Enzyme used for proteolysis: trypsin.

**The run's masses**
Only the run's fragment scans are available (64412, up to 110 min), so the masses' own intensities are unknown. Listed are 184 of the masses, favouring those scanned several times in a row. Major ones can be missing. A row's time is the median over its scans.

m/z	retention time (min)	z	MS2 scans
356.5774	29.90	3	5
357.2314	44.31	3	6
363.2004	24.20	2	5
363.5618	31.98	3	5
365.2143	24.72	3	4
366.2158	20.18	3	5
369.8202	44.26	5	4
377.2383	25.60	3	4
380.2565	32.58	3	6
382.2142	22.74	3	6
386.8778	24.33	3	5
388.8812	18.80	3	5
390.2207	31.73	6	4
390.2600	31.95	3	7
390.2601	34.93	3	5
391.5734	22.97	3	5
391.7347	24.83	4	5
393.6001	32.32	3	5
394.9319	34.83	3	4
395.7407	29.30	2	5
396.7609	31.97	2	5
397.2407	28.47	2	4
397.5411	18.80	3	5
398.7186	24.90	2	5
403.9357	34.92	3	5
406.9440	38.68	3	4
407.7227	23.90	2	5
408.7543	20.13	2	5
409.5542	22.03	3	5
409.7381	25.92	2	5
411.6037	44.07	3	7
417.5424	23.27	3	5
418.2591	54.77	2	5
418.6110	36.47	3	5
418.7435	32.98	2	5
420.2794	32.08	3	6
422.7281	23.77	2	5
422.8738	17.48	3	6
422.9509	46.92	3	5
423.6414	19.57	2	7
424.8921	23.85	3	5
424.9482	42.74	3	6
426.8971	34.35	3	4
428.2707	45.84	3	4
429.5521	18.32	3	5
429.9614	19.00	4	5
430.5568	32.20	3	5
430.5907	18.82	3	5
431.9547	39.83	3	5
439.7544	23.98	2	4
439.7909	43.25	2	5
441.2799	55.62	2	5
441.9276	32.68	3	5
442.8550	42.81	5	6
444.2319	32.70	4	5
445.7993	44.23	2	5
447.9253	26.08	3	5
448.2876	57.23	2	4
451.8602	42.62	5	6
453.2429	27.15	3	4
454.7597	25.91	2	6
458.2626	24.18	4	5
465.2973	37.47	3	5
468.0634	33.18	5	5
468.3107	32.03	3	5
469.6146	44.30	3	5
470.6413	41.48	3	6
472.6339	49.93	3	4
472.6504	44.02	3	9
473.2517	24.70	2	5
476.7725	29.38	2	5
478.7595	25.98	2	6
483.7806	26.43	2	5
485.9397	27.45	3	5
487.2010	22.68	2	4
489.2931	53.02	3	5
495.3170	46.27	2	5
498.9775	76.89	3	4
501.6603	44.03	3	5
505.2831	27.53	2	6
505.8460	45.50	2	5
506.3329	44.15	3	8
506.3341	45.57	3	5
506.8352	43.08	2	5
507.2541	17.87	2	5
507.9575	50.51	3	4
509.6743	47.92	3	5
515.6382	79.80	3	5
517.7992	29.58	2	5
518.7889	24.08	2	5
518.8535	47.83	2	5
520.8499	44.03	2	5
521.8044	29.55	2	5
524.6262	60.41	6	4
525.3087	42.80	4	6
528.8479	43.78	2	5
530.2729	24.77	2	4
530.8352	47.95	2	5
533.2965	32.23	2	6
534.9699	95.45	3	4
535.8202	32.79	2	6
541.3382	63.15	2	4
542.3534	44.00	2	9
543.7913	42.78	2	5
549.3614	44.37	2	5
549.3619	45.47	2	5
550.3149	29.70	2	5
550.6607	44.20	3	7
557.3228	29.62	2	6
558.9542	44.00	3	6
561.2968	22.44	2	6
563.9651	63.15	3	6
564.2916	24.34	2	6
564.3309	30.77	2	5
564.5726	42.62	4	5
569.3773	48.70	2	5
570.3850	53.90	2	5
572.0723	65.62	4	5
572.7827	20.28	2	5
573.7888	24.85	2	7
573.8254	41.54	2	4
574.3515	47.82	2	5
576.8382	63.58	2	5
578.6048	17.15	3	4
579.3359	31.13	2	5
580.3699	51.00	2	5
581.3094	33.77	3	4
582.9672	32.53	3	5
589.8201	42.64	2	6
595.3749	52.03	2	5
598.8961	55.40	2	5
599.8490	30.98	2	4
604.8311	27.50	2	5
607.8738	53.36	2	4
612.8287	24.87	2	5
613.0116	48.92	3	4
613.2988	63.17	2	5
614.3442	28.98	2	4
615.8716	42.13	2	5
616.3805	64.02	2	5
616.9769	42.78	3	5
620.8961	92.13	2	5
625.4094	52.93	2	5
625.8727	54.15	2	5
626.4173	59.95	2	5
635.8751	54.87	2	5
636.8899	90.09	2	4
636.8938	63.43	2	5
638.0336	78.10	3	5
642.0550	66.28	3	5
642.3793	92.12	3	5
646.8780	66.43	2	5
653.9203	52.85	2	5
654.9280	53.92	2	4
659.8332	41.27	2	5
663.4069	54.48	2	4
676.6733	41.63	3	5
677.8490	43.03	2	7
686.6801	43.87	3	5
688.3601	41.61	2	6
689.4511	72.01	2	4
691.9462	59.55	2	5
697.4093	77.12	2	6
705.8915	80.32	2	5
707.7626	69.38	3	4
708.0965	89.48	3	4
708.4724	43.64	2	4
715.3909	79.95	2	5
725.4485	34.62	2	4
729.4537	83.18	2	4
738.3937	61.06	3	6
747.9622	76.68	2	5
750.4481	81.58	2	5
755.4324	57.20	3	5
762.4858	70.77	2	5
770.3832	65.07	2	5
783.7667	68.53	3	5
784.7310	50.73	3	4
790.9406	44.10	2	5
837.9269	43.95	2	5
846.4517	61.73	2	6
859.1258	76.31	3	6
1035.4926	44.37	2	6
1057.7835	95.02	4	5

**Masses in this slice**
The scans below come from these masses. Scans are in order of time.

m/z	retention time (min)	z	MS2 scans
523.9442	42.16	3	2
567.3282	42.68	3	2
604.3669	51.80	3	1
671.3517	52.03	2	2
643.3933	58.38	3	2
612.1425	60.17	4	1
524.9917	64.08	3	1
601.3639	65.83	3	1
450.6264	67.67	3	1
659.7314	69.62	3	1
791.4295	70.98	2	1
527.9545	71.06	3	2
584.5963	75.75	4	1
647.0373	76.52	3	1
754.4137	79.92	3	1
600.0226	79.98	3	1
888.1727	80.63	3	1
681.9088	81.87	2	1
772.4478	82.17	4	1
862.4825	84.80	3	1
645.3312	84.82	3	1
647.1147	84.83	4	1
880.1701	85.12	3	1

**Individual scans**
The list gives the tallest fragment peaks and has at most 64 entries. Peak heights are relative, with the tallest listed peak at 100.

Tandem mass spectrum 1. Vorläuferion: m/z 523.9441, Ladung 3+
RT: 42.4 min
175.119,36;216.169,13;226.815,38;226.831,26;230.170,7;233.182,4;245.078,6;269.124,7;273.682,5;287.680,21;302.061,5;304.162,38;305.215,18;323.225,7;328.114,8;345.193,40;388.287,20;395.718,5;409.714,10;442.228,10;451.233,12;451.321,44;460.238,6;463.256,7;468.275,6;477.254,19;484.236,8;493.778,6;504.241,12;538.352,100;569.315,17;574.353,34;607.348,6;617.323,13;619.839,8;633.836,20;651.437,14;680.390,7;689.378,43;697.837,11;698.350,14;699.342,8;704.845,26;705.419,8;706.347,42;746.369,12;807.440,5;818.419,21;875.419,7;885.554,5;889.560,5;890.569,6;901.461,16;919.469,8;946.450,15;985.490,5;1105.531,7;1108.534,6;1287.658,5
Peak labels:
y1 +R	175.119
y2 +E	304.162
y4 +AE	504.241
y5 +L	617.323
y6 +E	746.369
y8 +AE	946.450
b1 +[TMTpro]-Y	468.275
b5 2+	477.254
b7 2+ +LA	569.315
b8 2+ +E	633.836
b2-NH3	607.348
tag ion	305.215
Best hit: [TMTpro]-YRAEELAEER
Certainty: secure

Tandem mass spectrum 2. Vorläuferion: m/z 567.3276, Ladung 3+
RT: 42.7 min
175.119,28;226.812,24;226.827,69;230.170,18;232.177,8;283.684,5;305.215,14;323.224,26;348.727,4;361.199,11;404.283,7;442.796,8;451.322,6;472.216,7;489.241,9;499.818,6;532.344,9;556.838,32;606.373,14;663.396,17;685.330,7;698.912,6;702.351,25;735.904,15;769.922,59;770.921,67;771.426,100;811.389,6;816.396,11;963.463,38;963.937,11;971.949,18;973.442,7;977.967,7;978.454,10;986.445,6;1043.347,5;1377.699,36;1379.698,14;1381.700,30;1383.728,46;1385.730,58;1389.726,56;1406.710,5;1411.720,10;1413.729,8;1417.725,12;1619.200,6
Peak labels:
y1 +R	175.119
y4 +NAE	489.241
y6 +NV	702.351
y8 +GG	816.396
y9 +F	963.463
b2 2+ +[TMTpro]-K[TMTpro]F	442.796
b4 2+ +GG	499.818
b5 2+ +N	556.838
b6 2+ +V	606.373
b7 2+ +N	663.396
b8 2+ +A	698.912
y4-NH3	472.216
y6-NH3	685.330
tag ion	305.215
Best hit: [TMTpro]-K[TMTpro]FGGNVNAER
Certainty: secure

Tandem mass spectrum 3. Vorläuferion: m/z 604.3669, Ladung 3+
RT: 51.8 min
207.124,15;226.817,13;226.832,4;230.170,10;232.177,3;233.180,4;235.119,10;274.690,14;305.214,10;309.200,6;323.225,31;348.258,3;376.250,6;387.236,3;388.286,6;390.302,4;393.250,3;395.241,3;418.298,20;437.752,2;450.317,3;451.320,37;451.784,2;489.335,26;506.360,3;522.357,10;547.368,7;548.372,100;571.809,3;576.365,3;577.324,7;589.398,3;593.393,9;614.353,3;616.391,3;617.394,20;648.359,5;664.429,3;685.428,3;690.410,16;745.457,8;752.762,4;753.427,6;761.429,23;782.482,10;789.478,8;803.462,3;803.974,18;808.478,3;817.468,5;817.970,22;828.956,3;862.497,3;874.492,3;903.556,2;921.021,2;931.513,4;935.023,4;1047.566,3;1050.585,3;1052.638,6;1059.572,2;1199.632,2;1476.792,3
Peak labels:
y1 +K[TMTpro]	451.320
y2 +A	522.357
y3 +A	593.393
y4 +A	664.429
y6 +GS	808.478
b4	577.324
b5 +I	690.410
b6 +V	789.478
y3-NH3	576.365
tag ion	305.214
Best hit: [TMTpro]-SAGGIVLTGSAAAK[TMTpro]
Certainty: secure

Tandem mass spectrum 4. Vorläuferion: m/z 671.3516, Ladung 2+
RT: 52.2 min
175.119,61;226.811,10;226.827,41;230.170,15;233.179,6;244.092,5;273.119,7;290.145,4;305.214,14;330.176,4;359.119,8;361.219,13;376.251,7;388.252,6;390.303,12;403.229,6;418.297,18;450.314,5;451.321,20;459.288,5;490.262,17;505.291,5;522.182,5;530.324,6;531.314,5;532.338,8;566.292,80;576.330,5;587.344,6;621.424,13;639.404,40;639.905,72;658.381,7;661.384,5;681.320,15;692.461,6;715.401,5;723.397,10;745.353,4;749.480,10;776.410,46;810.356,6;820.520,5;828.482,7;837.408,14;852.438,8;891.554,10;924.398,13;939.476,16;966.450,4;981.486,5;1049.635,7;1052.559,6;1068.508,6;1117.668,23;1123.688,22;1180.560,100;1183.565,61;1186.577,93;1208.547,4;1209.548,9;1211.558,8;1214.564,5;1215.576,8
Peak labels:
y1 +R	175.119
y2 +D	290.145
y3 +I	403.229
y4 +Y	566.292
y5 +D	681.320
y6 +E	810.356
y7 +N	924.398
b1 +[TMTpro]-I	418.297
b2 +N	532.338
b3 +E	661.384
b4 +D	776.410
b5 +Y	939.476
b6 +I	1052.559
y2-NH3	273.119
a1	390.303
int(NED)	359.119
int(NEDY)	522.182
tag ion	305.214
Best hit: [TMTpro]-INEDYIDR
Certainty: probable
Looks chimeric with: [TMTpro]-AEAFEESVR [z=2] - y3 361.219, y4 490.262, b2 505.291, b3 576.330, b4 723.397, y7 837.408, b5 852.438, y8 966.450, b6 981.486, b7 1068.508

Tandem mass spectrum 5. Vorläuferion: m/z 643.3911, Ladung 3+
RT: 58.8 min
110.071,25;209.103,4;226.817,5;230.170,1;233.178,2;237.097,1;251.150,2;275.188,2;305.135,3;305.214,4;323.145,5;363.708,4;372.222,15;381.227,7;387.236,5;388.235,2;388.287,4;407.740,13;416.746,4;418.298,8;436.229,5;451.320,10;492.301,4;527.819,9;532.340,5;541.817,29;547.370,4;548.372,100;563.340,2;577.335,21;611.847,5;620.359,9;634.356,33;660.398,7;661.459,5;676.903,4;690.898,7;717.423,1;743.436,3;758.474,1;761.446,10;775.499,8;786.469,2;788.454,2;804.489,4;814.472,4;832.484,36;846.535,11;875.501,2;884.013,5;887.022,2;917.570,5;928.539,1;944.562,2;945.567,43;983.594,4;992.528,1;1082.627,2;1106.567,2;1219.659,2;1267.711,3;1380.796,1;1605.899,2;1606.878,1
Peak labels:
y1 +K[TMTpro]	451.320
y2 +P	548.372
y3 +I	661.459
y4 +N	775.499
y5 +A	846.535
y6 +H	983.594
y6 2+	492.301
b1 +[TMTpro]-I	418.298
b2 +N	532.340
b3 +Q	660.398
b4 +T	761.446
b5 +A	832.484
b6 +L	945.567
b7 +H	1082.627
b7 2+	541.817
b8 2+ +A	577.335
b9 +N	1267.711
b9 2+	634.356
b10 +I	1380.796
b10 2+	690.898
y4-NH3	758.474
b4-H2O	743.436
b5-H2O	814.472
b6-NH3	928.539
a5	804.489
a6	917.570
int(HA)	209.103
int(LH)	251.150
int(HAN)	323.145
int(LHAN)	436.229
imm. H	110.071
tag ion	305.214
Best hit: [TMTpro]-INQTALHANIPK[TMTpro]
Certainty: secure

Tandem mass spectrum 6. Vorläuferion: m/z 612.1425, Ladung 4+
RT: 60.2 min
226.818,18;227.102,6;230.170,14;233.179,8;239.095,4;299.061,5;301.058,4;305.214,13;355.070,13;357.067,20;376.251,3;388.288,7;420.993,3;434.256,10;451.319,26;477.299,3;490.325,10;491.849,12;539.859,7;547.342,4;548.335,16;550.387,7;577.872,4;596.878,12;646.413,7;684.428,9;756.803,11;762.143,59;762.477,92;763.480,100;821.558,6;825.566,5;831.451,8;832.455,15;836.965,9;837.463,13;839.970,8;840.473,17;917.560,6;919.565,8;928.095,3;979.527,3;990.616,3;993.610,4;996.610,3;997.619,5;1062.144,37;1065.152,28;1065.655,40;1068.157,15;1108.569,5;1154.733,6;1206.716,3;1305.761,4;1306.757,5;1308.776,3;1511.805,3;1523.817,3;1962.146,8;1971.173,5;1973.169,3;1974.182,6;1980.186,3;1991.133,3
Peak labels:
y1 +K[TMTpro]	451.319
y2 +V	550.387
y3 2+ +K[TMTpro]	491.849
y5 +GD	1154.733
y5 2+	577.872
y7 2+ +NV	684.428
b1 +[TMTpro]-E	434.256
b2 +L	547.342
b3 2+ +K[TMTpro]	490.325
b4 2+ +V	539.859
b5 2+ +N	596.878
b6 2+ +V	646.413
tag ion	305.214
Best hit: [TMTpro]-ELK[TMTpro]VNVGDK[TMTpro]VK[TMTpro]
Certainty: probable

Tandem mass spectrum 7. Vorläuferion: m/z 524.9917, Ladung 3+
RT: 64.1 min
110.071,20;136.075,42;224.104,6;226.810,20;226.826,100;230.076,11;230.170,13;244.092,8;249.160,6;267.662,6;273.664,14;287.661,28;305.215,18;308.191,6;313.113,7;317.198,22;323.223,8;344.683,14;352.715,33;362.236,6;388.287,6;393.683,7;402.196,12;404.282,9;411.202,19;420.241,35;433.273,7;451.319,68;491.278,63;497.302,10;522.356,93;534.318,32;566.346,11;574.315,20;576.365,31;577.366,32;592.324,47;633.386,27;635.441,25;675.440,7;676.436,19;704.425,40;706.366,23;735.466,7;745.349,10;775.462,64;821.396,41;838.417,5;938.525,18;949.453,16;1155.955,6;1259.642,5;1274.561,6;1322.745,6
Peak labels:
y1 +K[TMTpro]	451.319
y2 +A	522.356
y3 +I	635.441
b1 +[TMTpro]-Q	433.273
b2 +T	534.318
b3 +V	633.386
b4 +A	704.425
b5 +A	775.462
b6 +Y	938.525
imm. Y	136.075
tag ion	305.215
Best hit: [TMTpro]-QTVAAYIAK[TMTpro]
Certainty: secure

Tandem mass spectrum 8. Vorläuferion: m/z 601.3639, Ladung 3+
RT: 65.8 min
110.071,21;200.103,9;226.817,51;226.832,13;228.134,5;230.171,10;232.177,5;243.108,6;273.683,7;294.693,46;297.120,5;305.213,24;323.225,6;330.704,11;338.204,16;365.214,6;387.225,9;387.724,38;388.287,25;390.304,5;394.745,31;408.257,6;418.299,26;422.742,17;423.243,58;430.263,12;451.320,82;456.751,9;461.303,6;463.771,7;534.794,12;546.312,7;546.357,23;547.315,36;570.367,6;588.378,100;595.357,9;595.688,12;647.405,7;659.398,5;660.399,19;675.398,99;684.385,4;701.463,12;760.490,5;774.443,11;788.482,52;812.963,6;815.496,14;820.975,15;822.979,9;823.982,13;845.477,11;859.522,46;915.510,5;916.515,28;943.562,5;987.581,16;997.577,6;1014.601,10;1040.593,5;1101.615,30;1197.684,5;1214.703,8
Peak labels:
y1 +K[TMTpro]	451.320
y2 +H	588.378
y2 2+	294.693
y3 +I	701.463
y4 2+ +N	408.257
y5 +Q	943.562
y6 +A	1014.601
b1 +[TMTpro]-I	418.299
b2 +Q	546.357
b3 +E	675.398
b4 +L	788.482
b5 +A	859.522
b6 +Q	987.581
b7 +N	1101.615
b8 +I	1214.703
y2-H2O	570.367
y5-NH3 2+	463.771
y6-NH3	997.577
y9-NH3 2+	684.385
b8-NH3	1197.684
a1	390.304
a3	647.405
a4	760.490
precursor-H2O 3+	595.357
precursor-NH3 3+	595.688
int(AQ)	200.103
int(NI)	228.134
int(QN)	243.108
imm. H	110.071
tag ion	305.213
Best hit: [TMTpro]-IQELAQNIHK[TMTpro]
Certainty: secure

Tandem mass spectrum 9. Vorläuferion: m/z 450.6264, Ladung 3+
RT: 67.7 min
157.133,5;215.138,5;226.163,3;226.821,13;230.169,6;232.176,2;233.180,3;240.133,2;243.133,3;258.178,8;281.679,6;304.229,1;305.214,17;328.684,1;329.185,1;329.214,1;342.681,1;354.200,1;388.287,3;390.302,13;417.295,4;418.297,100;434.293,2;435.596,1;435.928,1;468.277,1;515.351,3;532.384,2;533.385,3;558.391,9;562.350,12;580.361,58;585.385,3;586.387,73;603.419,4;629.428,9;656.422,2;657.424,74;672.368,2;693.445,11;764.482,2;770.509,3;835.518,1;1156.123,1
Peak labels:
y1 2+ +K[TMTpro]	226.163
y2 +E	580.361
y3 +L	693.445
y4 +A	764.482
y5 +A	835.518
b1 +[TMTpro]-L	418.297
b2 +P	515.351
b3 +A	586.387
b4 +A	657.424
b5 +L	770.509
y1-NH3	434.293
y2-H2O	562.350
y2-H2O 2+	281.679
a1	390.302
a3	558.391
a4	629.428
int(LE-CO)	215.138
int(PAA)	240.133
int(LE)	243.133
tag ion	305.214
Best hit: [TMTpro]-LPAALEK[TMTpro]
Certainty: probable

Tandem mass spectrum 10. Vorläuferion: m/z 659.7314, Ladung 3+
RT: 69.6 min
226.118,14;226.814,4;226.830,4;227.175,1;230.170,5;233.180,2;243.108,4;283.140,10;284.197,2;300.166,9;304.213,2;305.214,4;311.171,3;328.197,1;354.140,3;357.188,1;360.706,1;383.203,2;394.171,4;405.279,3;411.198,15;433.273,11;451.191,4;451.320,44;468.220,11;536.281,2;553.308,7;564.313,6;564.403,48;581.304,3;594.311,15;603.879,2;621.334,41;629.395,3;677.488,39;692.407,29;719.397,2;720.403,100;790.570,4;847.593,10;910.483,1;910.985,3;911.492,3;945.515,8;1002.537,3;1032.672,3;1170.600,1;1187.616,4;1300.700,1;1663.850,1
Peak labels:
y1 +K[TMTpro]	451.320
y2 +I	564.403
y3 +I	677.488
y4 +I	790.570
y5 +G	847.593
y7 +GQ	1032.672
y9 2+ +PQ	629.395
b1 +[TMTpro]-Q	433.273
b2 +M	564.313
b3 +G	621.334
b4 +V	720.403
b6 +PQ	945.515
b7 +G	1002.537
b9 +QG	1187.616
b10 +I	1300.700
a1	405.279
a4	692.407
int(PQ)	226.118
int(II)	227.175
int(GQG)	243.108
int(PQG)	283.140
int(GII)	284.197
int(PQGQ)	411.198
int(PQGQG)	468.220
int(PQGQGI)	581.304
tag ion	305.214
Best hit: [TMTpro]-QMGVPQGQGIIIK[TMTpro]
Certainty: secure

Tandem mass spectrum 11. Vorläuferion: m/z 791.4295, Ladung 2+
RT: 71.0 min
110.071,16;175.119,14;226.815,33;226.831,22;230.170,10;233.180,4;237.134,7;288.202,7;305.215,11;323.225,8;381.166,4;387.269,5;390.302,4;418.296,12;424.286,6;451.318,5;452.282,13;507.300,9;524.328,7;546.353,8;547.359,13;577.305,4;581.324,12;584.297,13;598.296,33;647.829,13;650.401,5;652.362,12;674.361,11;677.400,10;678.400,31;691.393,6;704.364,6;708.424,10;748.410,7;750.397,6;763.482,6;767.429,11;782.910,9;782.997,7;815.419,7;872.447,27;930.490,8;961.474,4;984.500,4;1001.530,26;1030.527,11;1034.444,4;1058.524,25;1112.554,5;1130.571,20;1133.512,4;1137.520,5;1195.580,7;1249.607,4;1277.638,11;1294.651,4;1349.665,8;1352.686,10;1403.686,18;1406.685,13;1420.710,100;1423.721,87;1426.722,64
Peak labels:
y1 +R	175.119
y2 +I	288.202
y3 +V	387.269
y4 +H	524.328
y6 +GW	767.429
y7 +Y	930.490
y8 +A	1001.530
y9 +E	1130.571
b1 +[TMTpro]-F	452.282
b2 +E	581.324
b3 +A	652.362
b4 +Y	815.419
b5 +G	872.447
b6 +W	1058.524
b7 +H	1195.580
b7 2+	598.296
b8 +V	1294.651
b8 2+	647.829
b9 2+ +I	704.364
y4-NH3	507.300
y6-NH3	750.397
y8-NH3	984.500
y9-H2O	1112.554
a1	424.286
a6	1030.527
precursor-NH3 2+	782.910
int(GWH)	381.166
imm. H	110.071
tag ion	305.215
Best hit: [TMTpro]-FEAYGWHVIR
Certainty: secure

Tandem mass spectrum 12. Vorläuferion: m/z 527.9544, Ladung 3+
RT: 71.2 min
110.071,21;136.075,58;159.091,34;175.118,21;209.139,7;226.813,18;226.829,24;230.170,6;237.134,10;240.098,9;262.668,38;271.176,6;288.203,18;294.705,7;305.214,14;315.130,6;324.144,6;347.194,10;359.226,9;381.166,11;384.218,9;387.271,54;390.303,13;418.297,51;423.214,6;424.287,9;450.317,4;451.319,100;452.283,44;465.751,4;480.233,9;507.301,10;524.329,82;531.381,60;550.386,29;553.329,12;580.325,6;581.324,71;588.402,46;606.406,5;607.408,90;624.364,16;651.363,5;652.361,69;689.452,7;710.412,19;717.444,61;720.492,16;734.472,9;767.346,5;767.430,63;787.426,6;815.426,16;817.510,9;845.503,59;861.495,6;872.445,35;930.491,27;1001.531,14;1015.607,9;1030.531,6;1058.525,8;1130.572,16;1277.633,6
Same neutral mass as scan 11, in a different charge state and at about the same time. The peaks in common include scan 11's y1, y2, y3, y4, y6, y7, y8 and y9.
Peak labels:
y1 +R	175.118
y2 +I	288.203
y3 +V	387.271
y4 +H	524.329
y4 2+	262.668
y5 +W	710.412
y6 +G	767.430
y6 2+	384.218
y7 +Y	930.491
y7 2+	465.751
y8 +A	1001.531
y9 +E	1130.572
b1 +[TMTpro]-F	452.283
b2 +E	581.324
b3 +A	652.361
b4 +Y	815.426
b5 +G	872.445
b6 +W	1058.525
y2-NH3	271.176
y4-NH3	507.301
y5-NH3 2+	347.194
a1	424.287
a2	553.329
a3	624.364
a4	787.426
a6	1030.531
int(HV-CO)	209.139
int(HV)	237.134
int(WH)	324.144
int(GWH)	381.166
int(WHV)	423.214
int(GWHV)	480.233
imm. H	110.071
imm. Y	136.075
imm. W	159.091
tag ion	305.214
Best hit: [TMTpro]-FEAYGWHVIR
Certainty: secure

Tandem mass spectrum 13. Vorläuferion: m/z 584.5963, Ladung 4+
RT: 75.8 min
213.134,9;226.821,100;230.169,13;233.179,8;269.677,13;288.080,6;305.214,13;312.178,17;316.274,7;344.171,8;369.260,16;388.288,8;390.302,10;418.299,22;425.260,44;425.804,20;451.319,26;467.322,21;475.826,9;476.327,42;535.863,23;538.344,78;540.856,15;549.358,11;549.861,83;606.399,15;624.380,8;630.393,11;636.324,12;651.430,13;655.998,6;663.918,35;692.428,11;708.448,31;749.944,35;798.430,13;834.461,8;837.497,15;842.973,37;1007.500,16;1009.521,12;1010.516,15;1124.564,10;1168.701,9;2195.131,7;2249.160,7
Peak labels:
y2 +HR	312.178
y3 +L	425.260
y3 2+	213.134
y4 +L	538.344
y4 2+	269.677
y5 +I	651.430
y6 +G	708.448
y7 +E	837.497
y10 +DGD	1124.564
b1 2+ +[TMTpro]-K[TMTpro]	369.260
b2 2+ +I	425.804
b3 2+ +T	476.327
b4 2+ +F	549.861
b5 2+ +I	606.399
b6 2+ +D	663.918
b7 2+ +G	692.428
b8 2+ +D	749.944
b10 2+ +EG	842.973
b3-H2O 2+	467.322
b4-H2O 2+	540.856
b10-NH3 2+	834.461
int(DGD)	288.080
tag ion	305.214
Best hit: [TMTpro]-K[TMTpro]ITFIDGDEGILLHR
Certainty: secure

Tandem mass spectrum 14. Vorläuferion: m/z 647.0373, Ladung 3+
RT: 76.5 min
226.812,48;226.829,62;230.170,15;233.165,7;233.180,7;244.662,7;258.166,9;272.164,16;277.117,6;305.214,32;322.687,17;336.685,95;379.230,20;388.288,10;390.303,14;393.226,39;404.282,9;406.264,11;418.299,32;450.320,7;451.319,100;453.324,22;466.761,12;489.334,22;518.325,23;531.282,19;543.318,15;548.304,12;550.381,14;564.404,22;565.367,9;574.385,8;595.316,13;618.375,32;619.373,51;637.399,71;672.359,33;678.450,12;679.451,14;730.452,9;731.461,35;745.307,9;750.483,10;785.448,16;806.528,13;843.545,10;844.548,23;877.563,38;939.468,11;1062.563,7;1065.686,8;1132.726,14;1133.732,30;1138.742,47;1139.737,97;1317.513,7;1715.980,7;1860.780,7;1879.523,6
Peak labels:
y1 +K[TMTpro]	451.319
y2 +W	637.399
y3 +I	750.483
b1 +[TMTpro]-T	406.264
b2 +H	543.318
b2 2+	272.164
b3 +E	672.359
b3 2+	336.685
b4 +I	785.448
b4 2+	393.226
b5 2+ +F	466.761
b6 2+ +E	531.282
b7 2+ +Q	595.316
tag ion	305.214
Best hit: [TMTpro]-THEIFEQIWK[TMTpro]
Certainty: secure

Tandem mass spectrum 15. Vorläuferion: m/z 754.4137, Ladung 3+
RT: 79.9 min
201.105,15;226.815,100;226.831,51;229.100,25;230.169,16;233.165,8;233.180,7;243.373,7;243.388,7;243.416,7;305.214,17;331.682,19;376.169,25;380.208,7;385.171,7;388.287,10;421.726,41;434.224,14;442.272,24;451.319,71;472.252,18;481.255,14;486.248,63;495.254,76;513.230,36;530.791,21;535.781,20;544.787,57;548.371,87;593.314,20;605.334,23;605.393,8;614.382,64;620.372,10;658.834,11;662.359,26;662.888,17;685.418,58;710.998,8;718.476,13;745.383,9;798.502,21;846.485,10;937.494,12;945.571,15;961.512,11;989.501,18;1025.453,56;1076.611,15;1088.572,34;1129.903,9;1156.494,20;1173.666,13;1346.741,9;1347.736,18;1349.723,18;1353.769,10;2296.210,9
Peak labels:
y1 +K[TMTpro]	451.319
y2 +Y	614.382
y3 +A	685.418
y4 +I	798.502
y5 +F	945.571
y6 +M	1076.611
y7 +P	1173.666
b1 +[TMTpro]-H	442.272
b2 +Y	605.334
b3 +G	662.359
b3 2+	331.682
b4 2+ +P	380.208
b6 +TE	989.501
b6 2+	495.254
b7 +V	1088.572
b7 2+	544.787
b8 2+ +P	593.314
b9 2+ +M	658.834
b5-H2O 2+	421.726
b6-H2O 2+	486.248
b7-H2O 2+	535.781
int(PM-CO)	201.105
int(PM)	229.100
int(PMF)	376.169
int(GPTE)	385.171
tag ion	305.214
Best hit: [TMTpro]-HYGPTEVPMFIAYK[TMTpro]
Certainty: secure

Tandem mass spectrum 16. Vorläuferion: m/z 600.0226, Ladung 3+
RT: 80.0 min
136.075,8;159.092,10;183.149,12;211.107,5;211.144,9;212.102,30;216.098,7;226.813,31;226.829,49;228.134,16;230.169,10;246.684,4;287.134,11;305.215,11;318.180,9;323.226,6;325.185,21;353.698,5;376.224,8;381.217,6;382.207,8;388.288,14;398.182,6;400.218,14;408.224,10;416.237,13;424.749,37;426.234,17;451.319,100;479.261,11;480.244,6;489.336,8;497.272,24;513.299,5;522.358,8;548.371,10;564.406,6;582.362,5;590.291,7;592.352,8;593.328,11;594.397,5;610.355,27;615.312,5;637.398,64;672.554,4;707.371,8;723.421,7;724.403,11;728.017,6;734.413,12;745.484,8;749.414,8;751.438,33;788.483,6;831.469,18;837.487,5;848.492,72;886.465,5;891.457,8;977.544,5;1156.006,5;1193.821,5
Peak labels:
y1 +K[TMTpro]	451.319
y2 +W	637.398
y3 +N	751.438
y3 2+	376.224
y4 +P	848.492
y4 2+	424.749
b2 +VQ	228.134
b3 +P	325.185
b7	724.403
b8 +L	837.487
y3-NH3	734.413
y4-NH3	831.469
y4-NH3 2+	416.237
b2-NH3	211.107
b7-NH3	707.371
int(PI-CO)	183.149
int(PI)	211.144
int(PN)	212.102
int(NT)	216.098
int(NTA)	287.134
int(PNW)	398.182
int(INTA)	400.218
int(PINT)	426.234
int(PINTA)	497.272
int(PINTAL)	610.355
imm. W	159.092
tag ion	305.215
Best hit: VQPINTALIPNWK[TMTpro]
Certainty: secure

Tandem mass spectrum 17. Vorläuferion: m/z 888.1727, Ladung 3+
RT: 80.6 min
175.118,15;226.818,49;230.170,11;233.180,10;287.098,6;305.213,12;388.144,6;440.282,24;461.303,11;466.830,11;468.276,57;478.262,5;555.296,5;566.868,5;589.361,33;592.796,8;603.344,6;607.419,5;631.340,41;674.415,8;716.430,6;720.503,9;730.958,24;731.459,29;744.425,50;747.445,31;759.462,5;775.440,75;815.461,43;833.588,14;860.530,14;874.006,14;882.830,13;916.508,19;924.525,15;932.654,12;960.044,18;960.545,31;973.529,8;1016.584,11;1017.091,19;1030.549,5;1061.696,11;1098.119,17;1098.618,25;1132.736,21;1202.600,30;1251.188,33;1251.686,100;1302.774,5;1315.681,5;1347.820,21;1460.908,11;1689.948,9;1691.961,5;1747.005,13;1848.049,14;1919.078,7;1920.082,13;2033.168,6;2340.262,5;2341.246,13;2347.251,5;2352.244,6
Peak labels:
y1 +R	175.118
y2 +K[TMTpro]	607.419
y3 +L	720.503
y4 +L	833.588
y5 +V	932.654
y5 2+	466.830
y6 +E	1061.696
y7 +A	1132.736
y7 2+	566.868
y9 +SQ	1347.820
y9 2+	674.415
y10 +I	1460.908
y10 2+	730.958
y14	1747.005
y14 2+	874.006
y15 +T	1848.049
y15 2+	924.525
y16 +A	1919.078
y16 2+	960.044
y17 2+ +L	1016.584
y18 2+ +Y	1098.119
b1 +[TMTpro]-Y	468.276
b2 +Y	631.340
b3 +L	744.425
b4 +A	815.461
b5 +T	916.508
b6 +G	973.529
b7 +G	1030.549
b9 +GD	1202.600
b10 +I	1315.681
a1	440.282
a2	603.344
a3	716.430
int(GGGD)	287.098
tag ion	305.213
y10 2+ M+1	731.459
y16 2+ M+1	960.545
y17 2+ M+1	1017.091
y18 2+ M+1	1098.618
y16 M+1	1920.082
Best hit: [TMTpro]-YYLATGGGDISQAEVLLK[TMTpro]R
Certainty: secure

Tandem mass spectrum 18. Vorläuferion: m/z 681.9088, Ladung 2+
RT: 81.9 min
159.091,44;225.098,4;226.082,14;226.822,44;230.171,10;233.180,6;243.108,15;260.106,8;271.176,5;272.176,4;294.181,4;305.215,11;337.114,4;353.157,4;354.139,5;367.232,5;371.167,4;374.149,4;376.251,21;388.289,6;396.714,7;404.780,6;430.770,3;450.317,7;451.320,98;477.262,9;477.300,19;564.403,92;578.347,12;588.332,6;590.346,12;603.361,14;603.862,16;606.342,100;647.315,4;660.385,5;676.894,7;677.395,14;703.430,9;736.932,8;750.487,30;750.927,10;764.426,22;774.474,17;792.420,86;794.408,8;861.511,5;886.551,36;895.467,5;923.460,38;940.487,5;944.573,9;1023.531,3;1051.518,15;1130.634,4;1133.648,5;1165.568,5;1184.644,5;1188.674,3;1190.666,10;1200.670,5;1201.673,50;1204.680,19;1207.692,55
Peak labels:
y6	660.385
y8 +LI	886.551
b2 +[TMTpro]-GD	477.262
b3 +L	590.346
b4 +I	703.430
b5 +A	774.474
b7 +IG	944.573
y2-NH3	271.176
tag ion	305.215
Best hit: [TMTpro]-GDLIAIGMIR
Certainty: probable
Looks chimeric with: [TMTpro]-ATEWMQNQWLK[TMTpro] [z=3] - y1 451.320, b2 477.300, y2 564.403, b3 606.342, y3 750.487, b4 792.420, b5 923.460, b6 1051.518, b7 1165.568

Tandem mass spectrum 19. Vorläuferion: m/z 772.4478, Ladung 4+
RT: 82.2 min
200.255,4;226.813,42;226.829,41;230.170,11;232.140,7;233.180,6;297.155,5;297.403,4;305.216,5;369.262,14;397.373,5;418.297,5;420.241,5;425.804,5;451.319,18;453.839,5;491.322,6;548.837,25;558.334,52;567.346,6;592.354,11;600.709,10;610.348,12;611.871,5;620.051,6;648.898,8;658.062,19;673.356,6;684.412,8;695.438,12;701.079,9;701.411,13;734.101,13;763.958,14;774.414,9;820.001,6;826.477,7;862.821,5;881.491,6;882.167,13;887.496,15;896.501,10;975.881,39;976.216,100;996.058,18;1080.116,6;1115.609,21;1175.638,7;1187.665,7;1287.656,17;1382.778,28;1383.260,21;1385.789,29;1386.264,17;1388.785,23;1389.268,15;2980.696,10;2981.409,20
Peak labels:
y2 +GR	232.140
y6	558.334
y7 +N[Deamidated]	673.356
y8 +T	774.414
y9 +L	887.496
y11 +EV	1115.609
y13 +GD	1287.656
y17 2+	996.058
y20 2+ +LMD	1175.638
b1 2+ +[TMTpro]-K[TMTpro]	369.262
b2 2+ +L	425.804
b3 2+ +M	491.322
b4 2+ +D	548.837
b5 2+ +S	592.354
b6 2+ +I	648.898
b7 2+ +A	684.412
b8 3+ +K[TMTpro]	600.709
b10 3+ +GD	658.062
b11 3+ +E	701.079
b12 3+ +V	734.101
b16 3+	862.821
tag ion	305.216
b11 3+ M+1	701.411
Best hit: [TMTpro]-K[TMTpro]LMDSIAK[TMTpro]GDEVLTN[Deamidated]GGLVGR
Certainty: secure

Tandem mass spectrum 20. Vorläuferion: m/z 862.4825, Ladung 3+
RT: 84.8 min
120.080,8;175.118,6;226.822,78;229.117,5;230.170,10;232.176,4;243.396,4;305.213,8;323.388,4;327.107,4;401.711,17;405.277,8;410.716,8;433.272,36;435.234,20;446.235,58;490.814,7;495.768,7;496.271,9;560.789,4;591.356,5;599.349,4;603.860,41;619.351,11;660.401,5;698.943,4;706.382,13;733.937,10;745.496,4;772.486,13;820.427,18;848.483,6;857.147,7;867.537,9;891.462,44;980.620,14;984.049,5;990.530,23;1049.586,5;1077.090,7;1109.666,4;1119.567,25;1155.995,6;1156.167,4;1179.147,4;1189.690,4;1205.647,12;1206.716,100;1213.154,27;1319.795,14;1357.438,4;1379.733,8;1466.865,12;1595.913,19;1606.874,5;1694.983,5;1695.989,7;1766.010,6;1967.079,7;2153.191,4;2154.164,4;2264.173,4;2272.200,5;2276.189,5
Peak labels:
y1 +R	175.118
y3 +PY	435.234
y4 +K[TMTpro]	867.537
y5 +I	980.620
y5 2+	490.814
y6 +E	1109.666
y7 +P	1206.716
y7 2+	603.860
y8 +L	1319.795
y8 2+	660.401
y9 +F	1466.865
y9 2+	733.937
y10 +E	1595.913
y11 +V	1694.983
y12 +A	1766.010
y14 +SN	1967.079
y14 2+	984.049
y15 2+ +W	1077.090
b1 +[TMTpro]-Q	433.272
b2 +W	619.351
b3 +S	706.382
b4 +N	820.427
b5 +A	891.462
b6 +V	990.530
b7 +E	1119.567
b9 +FL	1379.733
y7-NH3	1189.690
a1	405.277
a2	591.356
int(VE)	229.117
int(PEIK[TMTpro])	772.486
imm. F	120.080
tag ion	305.213
y11 M+1	1695.989
Best hit: [TMTpro]-QWSNAVEFLPEIK[TMTpro]PYR
Certainty: secure

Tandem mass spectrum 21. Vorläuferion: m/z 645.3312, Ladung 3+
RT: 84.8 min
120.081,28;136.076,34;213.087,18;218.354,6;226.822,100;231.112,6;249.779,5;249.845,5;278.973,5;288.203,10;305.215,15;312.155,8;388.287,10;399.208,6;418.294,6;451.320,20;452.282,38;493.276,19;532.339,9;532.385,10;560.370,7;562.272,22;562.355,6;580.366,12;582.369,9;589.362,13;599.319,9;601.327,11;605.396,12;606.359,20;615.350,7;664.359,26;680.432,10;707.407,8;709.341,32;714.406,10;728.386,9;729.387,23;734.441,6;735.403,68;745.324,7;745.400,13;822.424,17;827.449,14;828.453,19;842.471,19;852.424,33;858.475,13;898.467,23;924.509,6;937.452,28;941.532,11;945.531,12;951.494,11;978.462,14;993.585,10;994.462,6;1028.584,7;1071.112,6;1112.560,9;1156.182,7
Peak labels:
y3 +SHR	399.208
y4 +Y	562.272
y5 +F	709.341
y6 +I	822.424
y7 +D	937.452
b2 +[TMTpro]-MG	493.276
b3 +L	606.359
b4 +E	735.403
b5 +Y	898.467
b7 +VD	1112.560
a4	707.407
imm. F	120.081
imm. Y	136.076
tag ion	305.215
Best hit: [TMTpro]-MGLEYVDIFYSHR
Certainty: secure

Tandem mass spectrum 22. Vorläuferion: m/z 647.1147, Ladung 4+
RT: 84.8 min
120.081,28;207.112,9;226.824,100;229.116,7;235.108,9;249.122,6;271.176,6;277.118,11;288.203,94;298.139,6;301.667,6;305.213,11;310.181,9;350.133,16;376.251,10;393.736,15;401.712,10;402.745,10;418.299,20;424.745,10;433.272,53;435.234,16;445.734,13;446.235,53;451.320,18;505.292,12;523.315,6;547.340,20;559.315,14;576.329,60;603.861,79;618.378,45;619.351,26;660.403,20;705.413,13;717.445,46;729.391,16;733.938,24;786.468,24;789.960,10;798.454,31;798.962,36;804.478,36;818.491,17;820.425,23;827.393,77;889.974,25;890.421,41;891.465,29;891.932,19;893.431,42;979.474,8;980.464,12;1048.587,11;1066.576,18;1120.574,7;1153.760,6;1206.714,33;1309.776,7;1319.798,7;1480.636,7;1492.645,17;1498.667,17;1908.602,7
Same neutral mass as scan 20, at another charge and at about the same time. The peaks in common include that scan's b4, b5, y3, y7, y7 2+, y8, y8 2+ and y9 2+.
Peak labels:
y3 +PYR	435.234
y7	1206.714
y7 2+	603.861
y8 +L	1319.798
y8 2+	660.403
y9 2+ +F	733.938
y10 2+ +E	798.454
b1 +[TMTpro]-Q	433.272
b2 +W	619.351
b4 +SN	820.425
b5 +A	891.465
imm. F	120.081
tag ion	305.213
y10 2+ M+1	798.962
Best hit: [TMTpro]-QWSNAVEFLPEIK[TMTpro]PYR
Certainty: secure

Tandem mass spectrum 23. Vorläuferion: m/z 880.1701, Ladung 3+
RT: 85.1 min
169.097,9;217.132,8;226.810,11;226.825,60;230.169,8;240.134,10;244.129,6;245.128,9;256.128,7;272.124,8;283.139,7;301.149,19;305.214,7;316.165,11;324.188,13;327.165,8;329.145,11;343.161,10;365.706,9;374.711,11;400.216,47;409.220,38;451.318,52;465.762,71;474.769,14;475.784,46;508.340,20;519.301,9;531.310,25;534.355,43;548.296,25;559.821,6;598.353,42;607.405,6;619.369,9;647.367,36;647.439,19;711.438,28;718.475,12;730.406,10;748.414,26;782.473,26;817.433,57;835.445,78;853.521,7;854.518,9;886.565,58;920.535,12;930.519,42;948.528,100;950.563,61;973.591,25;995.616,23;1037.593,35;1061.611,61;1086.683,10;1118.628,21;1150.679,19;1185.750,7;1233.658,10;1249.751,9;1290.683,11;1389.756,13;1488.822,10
Peak labels:
y1 +K[TMTpro]	451.318
y2 +M[Oxidation]	598.353
y3 +L	711.438
y4 +A	782.473
y6 +PA	950.563
y6 2+	475.784
y7 +S	1037.593
y7 2+	519.301
y8 +L	1150.679
y9 +V	1249.751
b2 +[TMTpro]-EN	548.296
b3 +V	647.367
b4 +T	748.414
b5 +S	835.445
b6 +I	948.528
b7 +I	1061.611
b8 +G	1118.628
b9 +N[Deamidated]	1233.658
b10 +G	1290.683
b11 +V	1389.756
b12 +V	1488.822
y2-CH4SO	534.355
y3-CH4SO	647.439
y4-CH4SO	718.475
y6-CH4SO	886.565
y7-CH4SO	973.591
y8-CH4SO	1086.683
y9-CH4SO	1185.750
b4-H2O	730.406
b5-H2O	817.433
b6-H2O	930.519
a3	619.369
a6	920.535
int(PA)	169.097
int(PAA)	240.134
int(SPA)	256.128
int(N[Deamidated]GV)	272.124
int(SPAA)	327.165
int(GN[Deamidated]GV)	329.145
int(IGN[Deamidated]G)	343.161
tag ion	305.214
Best hit: [TMTpro]-ENVTSIIGN[Deamidated]GVVLSPAALM[Oxidation]K[TMTpro]
Certainty: secure

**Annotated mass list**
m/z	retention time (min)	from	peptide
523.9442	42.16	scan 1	[TMTpro]-YRAEELAEER
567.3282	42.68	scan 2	[TMTpro]-K[TMTpro]FGGNVNAER
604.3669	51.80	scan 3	[TMTpro]-SAGGIVLTGSAAAK[TMTpro]
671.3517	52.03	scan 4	[TMTpro]-INEDYIDR
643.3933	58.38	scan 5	[TMTpro]-INQTALHANIPK[TMTpro]
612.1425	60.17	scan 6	[TMTpro]-ELK[TMTpro]VNVGDK[TMTpro]VK[TMTpro]
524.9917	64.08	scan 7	[TMTpro]-QTVAAYIAK[TMTpro]
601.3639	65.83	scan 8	[TMTpro]-IQELAQNIHK[TMTpro]
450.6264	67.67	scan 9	[TMTpro]-LPAALEK[TMTpro]
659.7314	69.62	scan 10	[TMTpro]-QMGVPQGQGIIIK[TMTpro]
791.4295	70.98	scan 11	[TMTpro]-FEAYGWHVIR
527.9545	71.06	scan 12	[TMTpro]-FEAYGWHVIR
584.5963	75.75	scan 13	[TMTpro]-K[TMTpro]ITFIDGDEGILLHR
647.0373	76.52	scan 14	[TMTpro]-THEIFEQIWK[TMTpro]
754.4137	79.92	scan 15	[TMTpro]-HYGPTEVPMFIAYK[TMTpro]
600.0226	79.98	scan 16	VQPINTALIPNWK[TMTpro]
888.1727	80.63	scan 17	[TMTpro]-YYLATGGGDISQAEVLLK[TMTpro]R
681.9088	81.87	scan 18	[TMTpro]-GDLIAIGMIR
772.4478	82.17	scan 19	[TMTpro]-K[TMTpro]LMDSIAK[TMTpro]GDEVLTN[Deamidated]GGLVGR
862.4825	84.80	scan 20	[TMTpro]-QWSNAVEFLPEIK[TMTpro]PYR
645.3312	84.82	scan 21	[TMTpro]-MGLEYVDIFYSHR
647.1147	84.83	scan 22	[TMTpro]-QWSNAVEFLPEIK[TMTpro]PYR
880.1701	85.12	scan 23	[TMTpro]-ENVTSIIGN[Deamidated]GVVLSPAALM[Oxidation]K[TMTpro]